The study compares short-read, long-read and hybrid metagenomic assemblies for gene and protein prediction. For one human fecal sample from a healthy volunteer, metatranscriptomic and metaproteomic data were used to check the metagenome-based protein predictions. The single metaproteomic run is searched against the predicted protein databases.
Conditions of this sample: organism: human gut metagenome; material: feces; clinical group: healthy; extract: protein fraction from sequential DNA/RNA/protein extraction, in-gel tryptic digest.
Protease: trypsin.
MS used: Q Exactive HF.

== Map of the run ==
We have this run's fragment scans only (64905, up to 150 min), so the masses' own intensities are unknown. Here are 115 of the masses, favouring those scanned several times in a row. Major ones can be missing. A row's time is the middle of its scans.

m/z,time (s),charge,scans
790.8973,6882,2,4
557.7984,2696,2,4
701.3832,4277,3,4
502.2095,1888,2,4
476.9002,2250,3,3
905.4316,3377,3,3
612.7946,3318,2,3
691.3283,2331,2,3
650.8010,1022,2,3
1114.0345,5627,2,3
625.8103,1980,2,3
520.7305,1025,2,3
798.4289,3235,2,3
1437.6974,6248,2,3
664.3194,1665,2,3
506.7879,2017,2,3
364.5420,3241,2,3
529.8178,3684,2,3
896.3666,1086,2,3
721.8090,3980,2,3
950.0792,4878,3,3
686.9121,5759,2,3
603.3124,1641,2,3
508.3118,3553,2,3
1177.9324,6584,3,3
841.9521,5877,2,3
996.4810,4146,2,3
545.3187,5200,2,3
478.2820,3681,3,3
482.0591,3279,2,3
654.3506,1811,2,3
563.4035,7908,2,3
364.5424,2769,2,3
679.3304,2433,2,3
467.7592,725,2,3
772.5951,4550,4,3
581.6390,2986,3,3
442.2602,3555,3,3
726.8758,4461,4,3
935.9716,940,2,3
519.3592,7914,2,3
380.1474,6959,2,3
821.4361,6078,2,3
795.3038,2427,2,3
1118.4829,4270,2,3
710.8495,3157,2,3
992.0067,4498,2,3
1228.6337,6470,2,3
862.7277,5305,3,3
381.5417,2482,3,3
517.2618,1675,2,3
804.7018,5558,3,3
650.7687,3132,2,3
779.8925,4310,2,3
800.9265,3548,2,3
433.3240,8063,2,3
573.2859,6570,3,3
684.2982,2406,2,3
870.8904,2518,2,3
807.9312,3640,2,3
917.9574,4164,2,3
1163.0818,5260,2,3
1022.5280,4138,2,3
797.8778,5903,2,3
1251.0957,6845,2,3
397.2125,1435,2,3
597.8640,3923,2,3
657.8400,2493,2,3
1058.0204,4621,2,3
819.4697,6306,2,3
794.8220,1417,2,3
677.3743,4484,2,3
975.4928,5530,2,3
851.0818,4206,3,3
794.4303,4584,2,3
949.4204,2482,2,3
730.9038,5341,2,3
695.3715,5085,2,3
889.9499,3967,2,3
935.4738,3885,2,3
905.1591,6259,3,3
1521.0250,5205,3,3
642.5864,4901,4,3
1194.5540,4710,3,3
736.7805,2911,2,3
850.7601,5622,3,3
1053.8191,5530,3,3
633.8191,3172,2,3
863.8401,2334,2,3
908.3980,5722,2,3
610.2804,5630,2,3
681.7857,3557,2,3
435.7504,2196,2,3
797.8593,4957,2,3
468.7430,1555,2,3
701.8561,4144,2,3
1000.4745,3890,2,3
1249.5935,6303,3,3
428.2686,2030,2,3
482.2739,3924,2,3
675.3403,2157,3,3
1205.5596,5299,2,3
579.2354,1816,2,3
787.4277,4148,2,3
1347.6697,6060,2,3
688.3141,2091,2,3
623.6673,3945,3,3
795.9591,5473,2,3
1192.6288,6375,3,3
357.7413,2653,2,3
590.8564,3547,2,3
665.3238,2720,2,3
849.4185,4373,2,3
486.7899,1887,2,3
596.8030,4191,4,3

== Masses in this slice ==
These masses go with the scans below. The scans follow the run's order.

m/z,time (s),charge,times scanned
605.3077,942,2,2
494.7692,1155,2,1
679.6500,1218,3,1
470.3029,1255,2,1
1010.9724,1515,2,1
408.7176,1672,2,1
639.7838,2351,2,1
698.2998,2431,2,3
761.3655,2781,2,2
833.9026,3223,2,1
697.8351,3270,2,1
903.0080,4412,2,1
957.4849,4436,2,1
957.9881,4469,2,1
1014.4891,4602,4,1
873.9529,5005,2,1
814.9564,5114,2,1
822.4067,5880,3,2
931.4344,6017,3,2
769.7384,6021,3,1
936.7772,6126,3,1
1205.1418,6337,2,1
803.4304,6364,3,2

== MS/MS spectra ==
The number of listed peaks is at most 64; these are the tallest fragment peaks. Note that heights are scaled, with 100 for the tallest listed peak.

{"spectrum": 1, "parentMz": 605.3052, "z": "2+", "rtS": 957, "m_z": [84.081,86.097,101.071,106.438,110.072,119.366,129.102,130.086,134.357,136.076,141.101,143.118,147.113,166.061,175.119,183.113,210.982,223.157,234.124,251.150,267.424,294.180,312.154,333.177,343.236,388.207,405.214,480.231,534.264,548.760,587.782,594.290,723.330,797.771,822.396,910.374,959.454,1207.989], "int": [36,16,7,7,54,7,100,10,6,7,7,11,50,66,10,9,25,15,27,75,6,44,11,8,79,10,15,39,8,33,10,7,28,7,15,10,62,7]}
Candidate: IHHVENFGEK
How sure: 0.99
Fragment assignments:
84.08 immonium K-NH3
86.10 immonium L/I
110.07 immonium H
129.10 y1-H2O
130.09 y1-NH3
147.11 y1
223.16 a2
251.15 b2
333.18 y3
388.21 b3
480.23 y8^2
548.76 y9^2
594.29 y5
723.33 y6
822.40 y7
959.45 y8

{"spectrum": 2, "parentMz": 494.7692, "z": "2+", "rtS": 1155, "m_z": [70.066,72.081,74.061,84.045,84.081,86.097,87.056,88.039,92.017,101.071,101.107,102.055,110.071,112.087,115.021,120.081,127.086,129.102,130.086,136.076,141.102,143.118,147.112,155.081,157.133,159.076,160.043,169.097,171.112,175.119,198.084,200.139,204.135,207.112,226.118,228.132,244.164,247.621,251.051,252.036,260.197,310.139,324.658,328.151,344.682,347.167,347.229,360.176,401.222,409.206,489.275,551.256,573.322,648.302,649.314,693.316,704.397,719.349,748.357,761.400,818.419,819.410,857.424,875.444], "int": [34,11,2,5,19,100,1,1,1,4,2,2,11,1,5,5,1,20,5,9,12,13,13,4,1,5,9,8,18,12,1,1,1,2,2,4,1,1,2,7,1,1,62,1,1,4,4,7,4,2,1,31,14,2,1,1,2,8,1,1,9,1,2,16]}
Candidate: LGGSTPETVK
How sure: 0.99
Fragment assignments:
70.07 immonium P
72.08 immonium V
74.06 immonium T
84.05 immonium E-H2O
84.08 immonium K-NH3
86.10 immonium L/I
101.11 immonium K
102.06 immonium E
129.10 y1-H2O
130.09 y1-NH3
143.12 a2
147.11 y1
171.11 b2
200.14 a3
228.13 b3
310.14 internal-TPE-H2O
328.15 internal-TPE
347.23 y3
573.32 y5
761.40 y7
818.42 y8
875.44 y9

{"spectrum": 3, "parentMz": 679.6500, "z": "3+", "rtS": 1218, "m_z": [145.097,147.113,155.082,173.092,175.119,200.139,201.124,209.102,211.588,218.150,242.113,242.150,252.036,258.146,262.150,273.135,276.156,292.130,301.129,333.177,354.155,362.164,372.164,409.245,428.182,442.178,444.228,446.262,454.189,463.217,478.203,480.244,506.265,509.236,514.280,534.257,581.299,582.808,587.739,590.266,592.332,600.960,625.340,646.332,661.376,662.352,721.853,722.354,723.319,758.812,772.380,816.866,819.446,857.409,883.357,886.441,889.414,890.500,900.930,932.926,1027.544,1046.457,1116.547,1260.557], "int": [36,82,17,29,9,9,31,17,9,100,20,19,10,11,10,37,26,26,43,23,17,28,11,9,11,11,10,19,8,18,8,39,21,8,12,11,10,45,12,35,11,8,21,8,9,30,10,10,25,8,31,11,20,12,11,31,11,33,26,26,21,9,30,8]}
Candidate: ATSSM[Oxidation]TYDHHAQVSSSIAK
How sure: 0.99
Fragment assignments:
145.10 a2
147.11 y1
155.08 b2-H2O
173.09 b2
200.14 y2-H2O
201.12 y2-NH3
209.10 internal-HA
218.15 y2
242.11 b3-H2O
514.28 y10^2
582.81 y11^2
592.33 y6
721.85 y13^2
722.35 y13^2 13C
723.32 b13^2
772.38 y14^2
819.45 y8
857.41 y16-CH4SO^2
889.41 y16^2
890.50 y9
900.93 y17-CH4SO^2
932.93 y17^2
1027.54 y10

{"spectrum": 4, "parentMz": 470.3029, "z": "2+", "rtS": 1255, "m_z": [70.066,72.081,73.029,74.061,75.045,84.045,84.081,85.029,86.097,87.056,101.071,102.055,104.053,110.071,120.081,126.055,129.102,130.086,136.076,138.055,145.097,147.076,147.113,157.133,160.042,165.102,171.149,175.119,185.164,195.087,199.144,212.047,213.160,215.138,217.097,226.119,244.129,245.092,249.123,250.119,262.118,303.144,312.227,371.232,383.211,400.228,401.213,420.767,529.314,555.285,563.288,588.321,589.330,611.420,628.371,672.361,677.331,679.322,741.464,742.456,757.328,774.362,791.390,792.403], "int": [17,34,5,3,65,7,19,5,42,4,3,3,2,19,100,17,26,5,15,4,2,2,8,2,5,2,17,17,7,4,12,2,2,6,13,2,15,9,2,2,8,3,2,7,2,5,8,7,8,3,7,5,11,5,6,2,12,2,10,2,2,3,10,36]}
Candidate: VVLVKPER
How sure: 0.99
Fragment assignments:
70.07 immonium P
72.08 immonium V
84.05 immonium E-H2O
84.08 immonium K-NH3
86.10 immonium L/I
102.06 immonium E
171.15 a2
175.12 y1
199.14 b2
312.23 b3
371.23 y6^2
383.21 y3-H2O
401.21 y3
420.77 y7^2
529.31 y4
628.37 y5
741.46 y6

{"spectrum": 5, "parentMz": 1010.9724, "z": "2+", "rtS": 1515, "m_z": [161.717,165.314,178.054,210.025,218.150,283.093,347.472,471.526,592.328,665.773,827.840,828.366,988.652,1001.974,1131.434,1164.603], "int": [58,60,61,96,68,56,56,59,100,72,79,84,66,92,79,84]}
Candidate: ATSSMTYDHHAQVSSSIAK
How sure: 0.90
Fragment assignments:
218.15 y2
592.33 y6
665.77 b12^2
1001.97 precursor-H2O^2
1131.43 b10
1164.60 y11

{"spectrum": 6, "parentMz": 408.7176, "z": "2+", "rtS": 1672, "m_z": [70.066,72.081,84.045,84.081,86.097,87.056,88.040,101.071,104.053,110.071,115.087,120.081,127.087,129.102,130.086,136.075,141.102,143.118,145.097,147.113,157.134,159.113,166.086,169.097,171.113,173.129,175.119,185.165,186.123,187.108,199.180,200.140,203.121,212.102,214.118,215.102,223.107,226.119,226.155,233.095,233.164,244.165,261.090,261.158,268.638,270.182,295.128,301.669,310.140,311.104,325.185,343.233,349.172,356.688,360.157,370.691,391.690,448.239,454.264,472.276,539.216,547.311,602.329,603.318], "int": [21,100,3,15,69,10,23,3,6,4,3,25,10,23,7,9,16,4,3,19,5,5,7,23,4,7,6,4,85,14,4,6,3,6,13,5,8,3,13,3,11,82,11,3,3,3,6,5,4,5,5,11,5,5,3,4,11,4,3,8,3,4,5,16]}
Candidate: NVMEVPK
How sure: 0.98
Fragment assignments:
70.07 immonium P
72.08 immonium V
84.05 immonium E-H2O
84.08 immonium K-NH3
87.06 a1
104.05 immonium M
129.10 y1-H2O
130.09 y1-NH3
147.11 y1
186.12 a2
214.12 b2
226.16 y2-H2O
233.10 internal-ME-CO
244.17 y2
261.09 internal-ME
343.23 y3
360.16 internal-VME
454.26 y4-H2O
472.28 y4
603.32 y5

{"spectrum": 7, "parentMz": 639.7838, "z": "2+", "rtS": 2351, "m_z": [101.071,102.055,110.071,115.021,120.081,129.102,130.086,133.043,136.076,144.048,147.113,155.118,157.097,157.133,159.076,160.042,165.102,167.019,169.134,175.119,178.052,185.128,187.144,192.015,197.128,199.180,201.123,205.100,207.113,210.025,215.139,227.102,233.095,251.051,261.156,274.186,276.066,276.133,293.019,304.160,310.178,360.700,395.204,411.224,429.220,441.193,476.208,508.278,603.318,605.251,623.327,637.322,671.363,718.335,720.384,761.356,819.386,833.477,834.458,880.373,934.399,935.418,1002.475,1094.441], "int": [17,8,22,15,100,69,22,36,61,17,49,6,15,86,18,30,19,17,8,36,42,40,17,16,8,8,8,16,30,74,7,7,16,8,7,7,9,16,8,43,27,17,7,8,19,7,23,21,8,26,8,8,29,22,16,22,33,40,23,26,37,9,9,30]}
Candidate: ALC[Carbamidomethyl]DTLEGDER
How sure: 0.99
Fragment assignments:
102.06 immonium E
133.04 immonium C(cam)
157.13 a2
175.12 y1
185.13 b2
304.16 y2
476.21 y4
605.25 y5
718.34 y6
819.39 y7
1094.44 y9

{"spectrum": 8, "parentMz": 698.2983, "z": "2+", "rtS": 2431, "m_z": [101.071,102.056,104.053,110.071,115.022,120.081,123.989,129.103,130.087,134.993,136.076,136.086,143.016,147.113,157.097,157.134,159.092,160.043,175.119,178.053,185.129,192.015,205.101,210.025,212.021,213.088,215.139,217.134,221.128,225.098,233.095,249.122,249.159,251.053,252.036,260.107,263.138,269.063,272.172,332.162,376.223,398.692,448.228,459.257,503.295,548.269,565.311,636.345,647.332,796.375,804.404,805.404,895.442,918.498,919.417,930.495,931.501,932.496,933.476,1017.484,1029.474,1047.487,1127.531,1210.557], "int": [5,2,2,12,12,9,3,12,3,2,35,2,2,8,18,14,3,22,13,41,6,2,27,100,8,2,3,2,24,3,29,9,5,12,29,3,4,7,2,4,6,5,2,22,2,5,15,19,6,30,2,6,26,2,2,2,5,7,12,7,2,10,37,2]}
Candidate: unknown

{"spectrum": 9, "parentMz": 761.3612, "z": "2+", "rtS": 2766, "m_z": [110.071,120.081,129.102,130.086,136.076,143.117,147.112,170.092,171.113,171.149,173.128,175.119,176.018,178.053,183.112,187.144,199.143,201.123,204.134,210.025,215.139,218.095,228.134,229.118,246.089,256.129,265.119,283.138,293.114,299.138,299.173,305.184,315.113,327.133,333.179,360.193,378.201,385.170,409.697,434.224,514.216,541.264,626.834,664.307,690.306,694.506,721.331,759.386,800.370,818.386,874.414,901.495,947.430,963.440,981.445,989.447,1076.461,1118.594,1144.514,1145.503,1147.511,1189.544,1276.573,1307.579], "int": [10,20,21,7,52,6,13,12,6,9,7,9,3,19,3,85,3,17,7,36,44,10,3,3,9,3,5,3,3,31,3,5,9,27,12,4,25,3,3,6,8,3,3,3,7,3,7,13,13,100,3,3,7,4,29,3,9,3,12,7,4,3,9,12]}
Candidate: TIYYYPGTEETGK
How sure: 0.99
Fragment assignments:
129.10 y1-H2O
130.09 y1-NH3
136.08 immonium Y
147.11 y1
187.14 a2
204.13 y2
215.14 b2
256.13 internal-PGT
299.14 internal-YY-CO
305.18 y3
327.13 internal-YY
360.19 b3-H2O
378.20 b3
385.17 internal-PGTE
409.70 y8^2
434.22 y4
514.22 internal-PGTEE
541.26 b4
664.31 y6
721.33 y7
800.37 y8-H2O
818.39 y8
963.44 y9-H2O
981.45 y9
1144.51 y10
1307.58 y11

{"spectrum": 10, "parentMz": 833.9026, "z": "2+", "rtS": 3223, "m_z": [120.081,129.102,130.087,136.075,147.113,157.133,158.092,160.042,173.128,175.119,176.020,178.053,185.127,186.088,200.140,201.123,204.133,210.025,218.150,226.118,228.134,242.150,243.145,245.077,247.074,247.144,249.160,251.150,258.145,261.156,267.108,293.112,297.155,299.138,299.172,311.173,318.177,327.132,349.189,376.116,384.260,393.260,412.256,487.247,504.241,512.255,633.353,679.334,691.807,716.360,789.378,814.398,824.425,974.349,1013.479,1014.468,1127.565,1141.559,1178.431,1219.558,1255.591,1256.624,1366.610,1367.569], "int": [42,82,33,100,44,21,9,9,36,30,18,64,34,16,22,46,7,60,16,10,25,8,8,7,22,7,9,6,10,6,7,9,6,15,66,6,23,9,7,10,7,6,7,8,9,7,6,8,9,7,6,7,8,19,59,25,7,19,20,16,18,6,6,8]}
Candidate: LGLHEEYTEYLGNK with an M+1 precursor
How sure: 0.60
Fragment assignments:
129.10 y1-H2O
130.09 y1-NH3
136.08 immonium Y
147.11 y1
243.15 y2-H2O
261.16 y2
318.18 y3
679.33 b6
691.81 y11^2
824.43 y7

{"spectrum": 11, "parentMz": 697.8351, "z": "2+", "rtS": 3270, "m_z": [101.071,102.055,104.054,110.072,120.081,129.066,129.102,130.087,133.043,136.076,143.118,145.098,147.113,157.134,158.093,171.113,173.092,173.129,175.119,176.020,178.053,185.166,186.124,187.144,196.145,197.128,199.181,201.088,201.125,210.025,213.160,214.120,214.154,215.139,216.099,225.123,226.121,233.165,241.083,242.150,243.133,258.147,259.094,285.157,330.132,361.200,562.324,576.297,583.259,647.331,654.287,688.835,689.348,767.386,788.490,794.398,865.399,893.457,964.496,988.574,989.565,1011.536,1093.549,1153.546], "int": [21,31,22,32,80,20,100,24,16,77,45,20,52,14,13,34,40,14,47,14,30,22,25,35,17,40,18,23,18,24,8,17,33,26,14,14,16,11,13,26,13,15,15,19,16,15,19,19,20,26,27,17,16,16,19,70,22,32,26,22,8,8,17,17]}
Candidate: TAEEAVFAAQMAR
How sure: 0.90
Fragment assignments:
101.07 immonium Q
102.06 immonium E
104.05 immonium M
120.08 immonium F
145.10 a2
158.09 y1-NH3
173.09 b2
175.12 y1
330.13 internal-AEE
576.30 y5
647.33 y6
688.84 precursor-H2O^2
794.40 y7
893.46 y8
964.50 y9
1093.55 y10

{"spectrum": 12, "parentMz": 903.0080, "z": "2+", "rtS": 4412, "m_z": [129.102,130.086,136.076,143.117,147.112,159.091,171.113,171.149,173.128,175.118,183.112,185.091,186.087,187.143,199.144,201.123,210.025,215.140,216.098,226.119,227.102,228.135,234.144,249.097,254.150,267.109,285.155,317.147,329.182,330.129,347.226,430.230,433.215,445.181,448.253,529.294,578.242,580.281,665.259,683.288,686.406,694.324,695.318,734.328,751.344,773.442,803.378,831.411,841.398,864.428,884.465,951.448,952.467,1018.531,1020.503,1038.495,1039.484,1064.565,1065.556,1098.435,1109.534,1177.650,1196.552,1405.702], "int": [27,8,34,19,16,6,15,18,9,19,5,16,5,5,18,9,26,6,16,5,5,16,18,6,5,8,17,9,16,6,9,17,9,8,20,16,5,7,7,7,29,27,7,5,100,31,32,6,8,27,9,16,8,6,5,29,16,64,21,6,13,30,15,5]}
Candidate: VVTTNLIYQSPELLSK
How sure: 0.99
Fragment assignments:
129.10 y1-H2O
130.09 y1-NH3
136.08 immonium Y
147.11 y1
171.15 a2
199.14 b2
234.14 y2
317.15 internal-TTN
329.18 internal-TNL
347.23 y3
430.23 internal-TTNL
686.41 y6
773.44 y7
884.47 y8-NH3
1064.57 y9
1177.65 y10
Apparently also in the isolation window: GGGGSFGYSYGGGSGGGFSASSLGGGFGGGSR, charge 3, m/z 902.39; its peaks: y1 175.12, y5 433.22, y6 580.28, y8 694.32, y9 751.34, y10 864.43, y12 1038.50, y13 1109.53

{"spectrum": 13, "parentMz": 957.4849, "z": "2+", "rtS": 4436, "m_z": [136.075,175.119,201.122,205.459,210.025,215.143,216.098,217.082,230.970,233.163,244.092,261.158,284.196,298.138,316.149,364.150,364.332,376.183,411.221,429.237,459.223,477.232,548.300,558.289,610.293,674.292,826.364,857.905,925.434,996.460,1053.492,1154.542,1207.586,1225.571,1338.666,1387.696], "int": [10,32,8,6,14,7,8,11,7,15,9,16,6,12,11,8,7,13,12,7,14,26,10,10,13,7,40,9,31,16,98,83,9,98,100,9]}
Candidate: LFDTVLATGAVSESNYAR
How sure: 0.99
Fragment assignments:
136.08 immonium Y
175.12 y1
201.12 internal-TV
217.08 internal-DT
233.16 a2
261.16 b2
284.20 internal-VLA
298.14 internal-DTV-H2O
316.15 internal-DTV
364.15 internal-FDT
376.18 b3
459.22 b4-H2O
477.23 b4
558.29 b5-H2O
610.29 y5
826.36 y7
925.43 y8
996.46 y9
1053.49 y10
1154.54 y11
1225.57 y12
1338.67 y13

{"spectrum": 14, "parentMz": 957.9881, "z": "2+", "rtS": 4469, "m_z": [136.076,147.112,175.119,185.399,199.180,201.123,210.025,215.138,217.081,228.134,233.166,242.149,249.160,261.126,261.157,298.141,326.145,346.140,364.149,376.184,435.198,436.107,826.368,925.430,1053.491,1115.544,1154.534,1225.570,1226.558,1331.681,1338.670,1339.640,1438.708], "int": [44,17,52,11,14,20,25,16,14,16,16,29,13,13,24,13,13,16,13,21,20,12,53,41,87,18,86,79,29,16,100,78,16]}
Candidate: LFDTVLATGAVSESNYAR with an M+1 precursor
How sure: 0.99
Fragment assignments:
136.08 immonium Y
175.12 y1
201.12 internal-TV
217.08 internal-DT
228.13 internal-GAV
233.17 a2
261.16 b2
346.14 internal-FDT-H2O
364.15 internal-FDT
376.18 b3
826.37 y7
925.43 y8
1053.49 y10
1154.53 y11
1225.57 y12
1338.67 y13

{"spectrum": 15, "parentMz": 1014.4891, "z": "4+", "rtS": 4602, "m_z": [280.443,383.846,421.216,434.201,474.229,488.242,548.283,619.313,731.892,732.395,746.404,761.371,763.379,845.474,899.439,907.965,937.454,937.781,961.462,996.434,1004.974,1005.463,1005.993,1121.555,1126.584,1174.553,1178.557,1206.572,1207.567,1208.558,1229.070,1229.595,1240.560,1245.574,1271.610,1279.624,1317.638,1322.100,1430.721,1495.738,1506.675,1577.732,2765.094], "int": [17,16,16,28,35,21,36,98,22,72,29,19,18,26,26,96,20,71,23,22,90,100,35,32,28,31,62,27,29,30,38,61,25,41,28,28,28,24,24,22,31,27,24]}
Candidate: YGVNVNMAYNKNEVTEVNNANHFIEGGNDLLAQSTGR with an M+2 precursor
How sure: 0.70
Competing matches: YGVNVNMAYNKN[Deamidated]EVTEVNNANHFIEGGNDLLAQSTGR with an M+1 precursor (prob. 0.05)
Fragment assignments, taking the likeliest candidate:
434.20 b4
548.28 y5
619.31 y6
732.40 y7
845.47 y8
1178.56 y22^2
1229.07 y23^2
1317.64 y13
1430.72 y14

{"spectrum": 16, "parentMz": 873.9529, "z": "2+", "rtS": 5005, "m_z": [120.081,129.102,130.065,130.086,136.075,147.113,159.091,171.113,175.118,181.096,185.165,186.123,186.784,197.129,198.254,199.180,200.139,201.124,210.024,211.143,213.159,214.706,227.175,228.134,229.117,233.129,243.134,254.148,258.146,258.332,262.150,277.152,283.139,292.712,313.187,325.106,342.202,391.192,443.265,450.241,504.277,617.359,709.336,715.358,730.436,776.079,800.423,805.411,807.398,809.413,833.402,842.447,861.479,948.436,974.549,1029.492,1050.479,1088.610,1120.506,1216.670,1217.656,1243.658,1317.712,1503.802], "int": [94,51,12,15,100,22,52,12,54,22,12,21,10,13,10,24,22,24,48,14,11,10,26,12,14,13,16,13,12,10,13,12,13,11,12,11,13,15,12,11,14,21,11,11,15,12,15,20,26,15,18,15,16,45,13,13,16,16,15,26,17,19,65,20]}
Candidate: M[Oxidation]PGQTGANLMILLESR
How sure: 0.90
Fragment assignments:
175.12 y1
181.10 b2-CH4SO
262.15 y2
391.19 y3
504.28 y4
617.36 y5
730.44 y6
800.42 y15^2
861.48 y7
1088.61 y9
1216.67 y11
1317.71 y12

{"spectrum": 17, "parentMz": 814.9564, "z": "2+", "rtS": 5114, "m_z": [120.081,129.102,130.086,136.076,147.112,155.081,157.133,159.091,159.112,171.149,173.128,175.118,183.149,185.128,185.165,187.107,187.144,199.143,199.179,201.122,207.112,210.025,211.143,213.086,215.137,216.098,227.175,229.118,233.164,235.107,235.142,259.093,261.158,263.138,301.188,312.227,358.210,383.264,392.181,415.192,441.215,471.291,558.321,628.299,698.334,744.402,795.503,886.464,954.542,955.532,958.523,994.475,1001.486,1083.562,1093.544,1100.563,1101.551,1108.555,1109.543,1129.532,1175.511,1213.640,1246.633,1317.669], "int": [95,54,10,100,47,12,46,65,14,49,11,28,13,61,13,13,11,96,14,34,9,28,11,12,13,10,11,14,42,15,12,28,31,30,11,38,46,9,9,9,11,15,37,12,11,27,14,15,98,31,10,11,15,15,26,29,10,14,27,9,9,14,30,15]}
Candidate: VVIAYEPIWSIGPGK
How sure: 0.99
Fragment assignments:
129.10 y1-H2O
130.09 y1-NH3
136.08 immonium Y
147.11 y1
155.08 internal-GP
157.13 internal-IA-CO
159.09 immonium W
171.15 a2
173.13 internal-SI-CO
183.15 internal-PI-CO
185.13 internal-IA
187.11 y2-NH3
199.14 b2
201.12 internal-SI
207.11 internal-AY-CO
211.14 internal-PI
235.11 internal-AY
301.19 y3
312.23 b3
358.21 y4
383.26 b4
471.29 y5
558.32 y6
744.40 y7
954.54 y9
1083.56 y10
1246.63 y11
1317.67 y12

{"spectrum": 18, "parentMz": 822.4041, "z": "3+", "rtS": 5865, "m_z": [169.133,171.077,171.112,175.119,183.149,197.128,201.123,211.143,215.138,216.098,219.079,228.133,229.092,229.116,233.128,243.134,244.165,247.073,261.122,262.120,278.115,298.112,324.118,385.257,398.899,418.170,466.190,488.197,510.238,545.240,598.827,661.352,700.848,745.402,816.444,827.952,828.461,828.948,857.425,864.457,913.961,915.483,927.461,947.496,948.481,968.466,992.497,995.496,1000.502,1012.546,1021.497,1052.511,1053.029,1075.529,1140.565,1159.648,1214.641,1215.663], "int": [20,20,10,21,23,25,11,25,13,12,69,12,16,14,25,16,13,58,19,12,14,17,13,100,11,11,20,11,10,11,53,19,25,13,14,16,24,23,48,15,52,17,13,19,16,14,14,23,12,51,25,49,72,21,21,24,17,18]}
Candidate: DMINYLTTAEDIRGPWSDPIR with an M+2 precursor
How sure: 0.90
Fragment assignments:
175.12 y1
219.08 a2
247.07 b2
385.26 y3
598.83 y10^2
857.43 y15^2
913.96 y16^2
927.46 y8
995.50 y17^2
1052.51 y18^2

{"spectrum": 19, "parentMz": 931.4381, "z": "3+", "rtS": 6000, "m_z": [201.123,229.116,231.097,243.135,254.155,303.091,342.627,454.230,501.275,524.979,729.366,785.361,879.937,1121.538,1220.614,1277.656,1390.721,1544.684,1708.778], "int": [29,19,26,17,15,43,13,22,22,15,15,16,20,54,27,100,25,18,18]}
Candidate: unassigned

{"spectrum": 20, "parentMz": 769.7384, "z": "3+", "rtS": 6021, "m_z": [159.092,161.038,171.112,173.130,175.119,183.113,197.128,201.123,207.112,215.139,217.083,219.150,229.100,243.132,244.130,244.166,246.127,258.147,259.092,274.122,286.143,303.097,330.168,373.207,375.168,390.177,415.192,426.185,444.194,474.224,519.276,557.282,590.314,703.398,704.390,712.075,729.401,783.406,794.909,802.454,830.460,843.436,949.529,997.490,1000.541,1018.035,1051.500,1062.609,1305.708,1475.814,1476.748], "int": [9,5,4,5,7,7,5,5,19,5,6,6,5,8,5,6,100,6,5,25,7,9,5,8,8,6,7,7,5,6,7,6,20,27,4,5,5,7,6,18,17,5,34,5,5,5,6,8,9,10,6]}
Candidate: C[Carbamidomethyl]ITSIEQGLDQIFVLADKEK
How sure: 0.99
Fragment assignments:
171.11 internal-GL
173.13 internal-SI-CO
183.11 internal-SI-H2O
197.13 internal-IT-H2O
201.12 internal-SI
215.14 internal-IT
243.13 internal-IE
244.13 internal-DK
246.13 a2
258.15 y2-H2O
274.12 b2
330.17 internal-SIE
375.17 b3
444.19 b4-H2O
519.28 y4
557.28 b5-H2O
590.31 y5
703.40 y6
729.40 y13-H2O^2
802.45 y7
949.53 y8
1062.61 y9
1305.71 y11
1475.81 y13

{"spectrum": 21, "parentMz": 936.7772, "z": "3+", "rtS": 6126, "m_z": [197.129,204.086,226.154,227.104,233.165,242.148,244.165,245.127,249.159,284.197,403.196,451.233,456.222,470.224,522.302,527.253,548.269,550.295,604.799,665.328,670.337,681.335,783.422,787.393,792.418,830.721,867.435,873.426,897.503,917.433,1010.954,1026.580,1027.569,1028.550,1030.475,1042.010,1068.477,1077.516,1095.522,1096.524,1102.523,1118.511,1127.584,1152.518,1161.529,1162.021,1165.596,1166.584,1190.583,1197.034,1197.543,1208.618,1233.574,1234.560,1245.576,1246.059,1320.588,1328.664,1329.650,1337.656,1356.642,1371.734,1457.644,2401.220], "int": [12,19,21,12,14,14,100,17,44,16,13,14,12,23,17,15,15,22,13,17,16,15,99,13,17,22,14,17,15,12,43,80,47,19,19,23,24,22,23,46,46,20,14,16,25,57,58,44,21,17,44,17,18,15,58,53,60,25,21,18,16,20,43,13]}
Candidate: GIFPASVDFSTDLHSMGQWIQEGER with an M+1 precursor
How sure: 0.90
Fragment assignments:
403.20 internal-FPAS
470.22 internal-PASVD
787.39 b8
917.43 y7
1010.95 y17^2
1030.48 b19-NH3^2
1068.48 y18^2
1095.52 b20^2
1102.52 y9
1152.52 y20-H2O^2
1161.53 y20^2
1162.02 y20^2 13C
1197.03 y21^2
1197.54 y21^2 13C
1233.57 y10
1245.58 y22^2
1320.59 y11
1457.64 y12

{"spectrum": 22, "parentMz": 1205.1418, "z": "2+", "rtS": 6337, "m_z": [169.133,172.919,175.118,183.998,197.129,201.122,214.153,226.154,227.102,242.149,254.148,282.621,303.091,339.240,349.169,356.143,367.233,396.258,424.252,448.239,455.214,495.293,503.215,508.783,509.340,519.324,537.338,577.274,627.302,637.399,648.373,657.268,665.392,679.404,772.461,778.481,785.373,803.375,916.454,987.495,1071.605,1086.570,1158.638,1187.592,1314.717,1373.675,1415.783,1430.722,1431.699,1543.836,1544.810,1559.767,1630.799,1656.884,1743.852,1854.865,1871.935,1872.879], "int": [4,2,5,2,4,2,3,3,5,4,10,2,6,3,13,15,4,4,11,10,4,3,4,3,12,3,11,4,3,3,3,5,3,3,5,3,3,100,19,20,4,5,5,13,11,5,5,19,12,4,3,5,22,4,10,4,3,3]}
Candidate: GLGPVLQIAEGWTVALPEEVSDK with an M+1 precursor
How sure: 0.99
Fragment assignments:
169.13 internal-PV-CO
197.13 internal-PV
201.12 internal-TV
214.15 internal-LQ-CO
227.10 internal-PE
242.15 internal-LQ
254.15 internal-GPV
349.17 y3
356.14 internal-PEE
367.23 internal-LGPV
396.26 a5
424.25 b5
448.24 y4
455.21 internal-PEEV
509.34 a6
519.32 b6-H2O
537.34 b6
577.27 y5
637.40 a7
648.37 b7-NH3
657.27 internal-PEEVSD
665.39 b7
778.48 b8
785.37 y7-H2O
803.38 y7
916.45 y8
987.50 y9
1086.57 y10
1187.59 y11
1373.68 y12
1430.72 y13
1559.77 y14
1630.80 y15
1743.85 y16
1871.94 y17

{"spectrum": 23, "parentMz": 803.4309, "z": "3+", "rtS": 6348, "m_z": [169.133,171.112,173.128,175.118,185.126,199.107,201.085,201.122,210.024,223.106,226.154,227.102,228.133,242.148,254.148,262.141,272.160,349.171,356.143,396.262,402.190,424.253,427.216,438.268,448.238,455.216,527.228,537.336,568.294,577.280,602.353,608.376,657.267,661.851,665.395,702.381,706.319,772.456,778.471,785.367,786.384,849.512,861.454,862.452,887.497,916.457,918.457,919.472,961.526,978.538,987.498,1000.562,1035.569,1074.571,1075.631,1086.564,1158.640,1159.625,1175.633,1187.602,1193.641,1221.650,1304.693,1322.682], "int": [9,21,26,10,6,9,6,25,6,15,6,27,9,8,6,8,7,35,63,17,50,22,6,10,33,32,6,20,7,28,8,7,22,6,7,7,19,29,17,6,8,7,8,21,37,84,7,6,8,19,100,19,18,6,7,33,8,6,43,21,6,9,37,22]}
Candidate: GLGPVLQIAEGWTVALPEEVSDK
How sure: 0.99
Fragment assignments:
171.11 b2
173.13 internal-TV-CO
185.13 internal-IA
199.11 internal-PE-CO
201.09 internal-AE
201.12 internal-TV
227.10 internal-PE
228.13 b3
242.15 internal-LQ
254.15 internal-GPV
262.14 y2
272.16 internal-TVA
349.17 y3
356.14 internal-PEE
402.19 y7^2
424.25 b5
438.27 internal-PVLQ
448.24 y4
537.34 b6
577.28 y5
657.27 internal-PEEVSD
665.40 b7
706.32 y6
778.47 b8
785.37 y7-H2O
849.51 b9
916.46 y8
961.53 b10-NH3
987.50 y9
1035.57 b11
1086.56 y10
1187.60 y11
1221.65 b12
1304.69 b13-H2O

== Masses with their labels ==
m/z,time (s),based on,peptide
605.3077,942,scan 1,IHHVENFGEK
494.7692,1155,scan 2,LGGSTPETVK
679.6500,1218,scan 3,ATSSM[Oxidation]TYDHHAQVSSSIAK
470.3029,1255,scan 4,VVLVKPER
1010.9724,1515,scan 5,ATSSMTYDHHAQVSSSIAK
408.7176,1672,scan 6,NVMEVPK
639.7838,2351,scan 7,ALC[Carbamidomethyl]DTLEGDER
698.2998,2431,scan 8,not assigned
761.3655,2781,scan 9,TIYYYPGTEETGK
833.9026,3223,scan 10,LGLHEEYTEYLGNK with an M+1 precursor (uncertain)
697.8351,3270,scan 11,TAEEAVFAAQMAR
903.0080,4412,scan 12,VVTTNLIYQSPELLSK
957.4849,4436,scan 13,LFDTVLATGAVSESNYAR
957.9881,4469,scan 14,LFDTVLATGAVSESNYAR with an M+1 precursor
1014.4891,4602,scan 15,YGVNVNMAYNKNEVTEVNNANHFIEGGNDLLAQSTGR with an M+2 precursor (uncertain)
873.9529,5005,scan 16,M[Oxidation]PGQTGANLMILLESR
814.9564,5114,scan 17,VVIAYEPIWSIGPGK
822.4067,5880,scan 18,DMINYLTTAEDIRGPWSDPIR with an M+2 precursor
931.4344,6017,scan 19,not assigned
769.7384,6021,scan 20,C[Carbamidomethyl]ITSIEQGLDQIFVLADKEK
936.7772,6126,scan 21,GIFPASVDFSTDLHSMGQWIQEGER with an M+1 precursor
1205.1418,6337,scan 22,GLGPVLQIAEGWTVALPEEVSDK with an M+1 precursor
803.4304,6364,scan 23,GLGPVLQIAEGWTVALPEEVSDK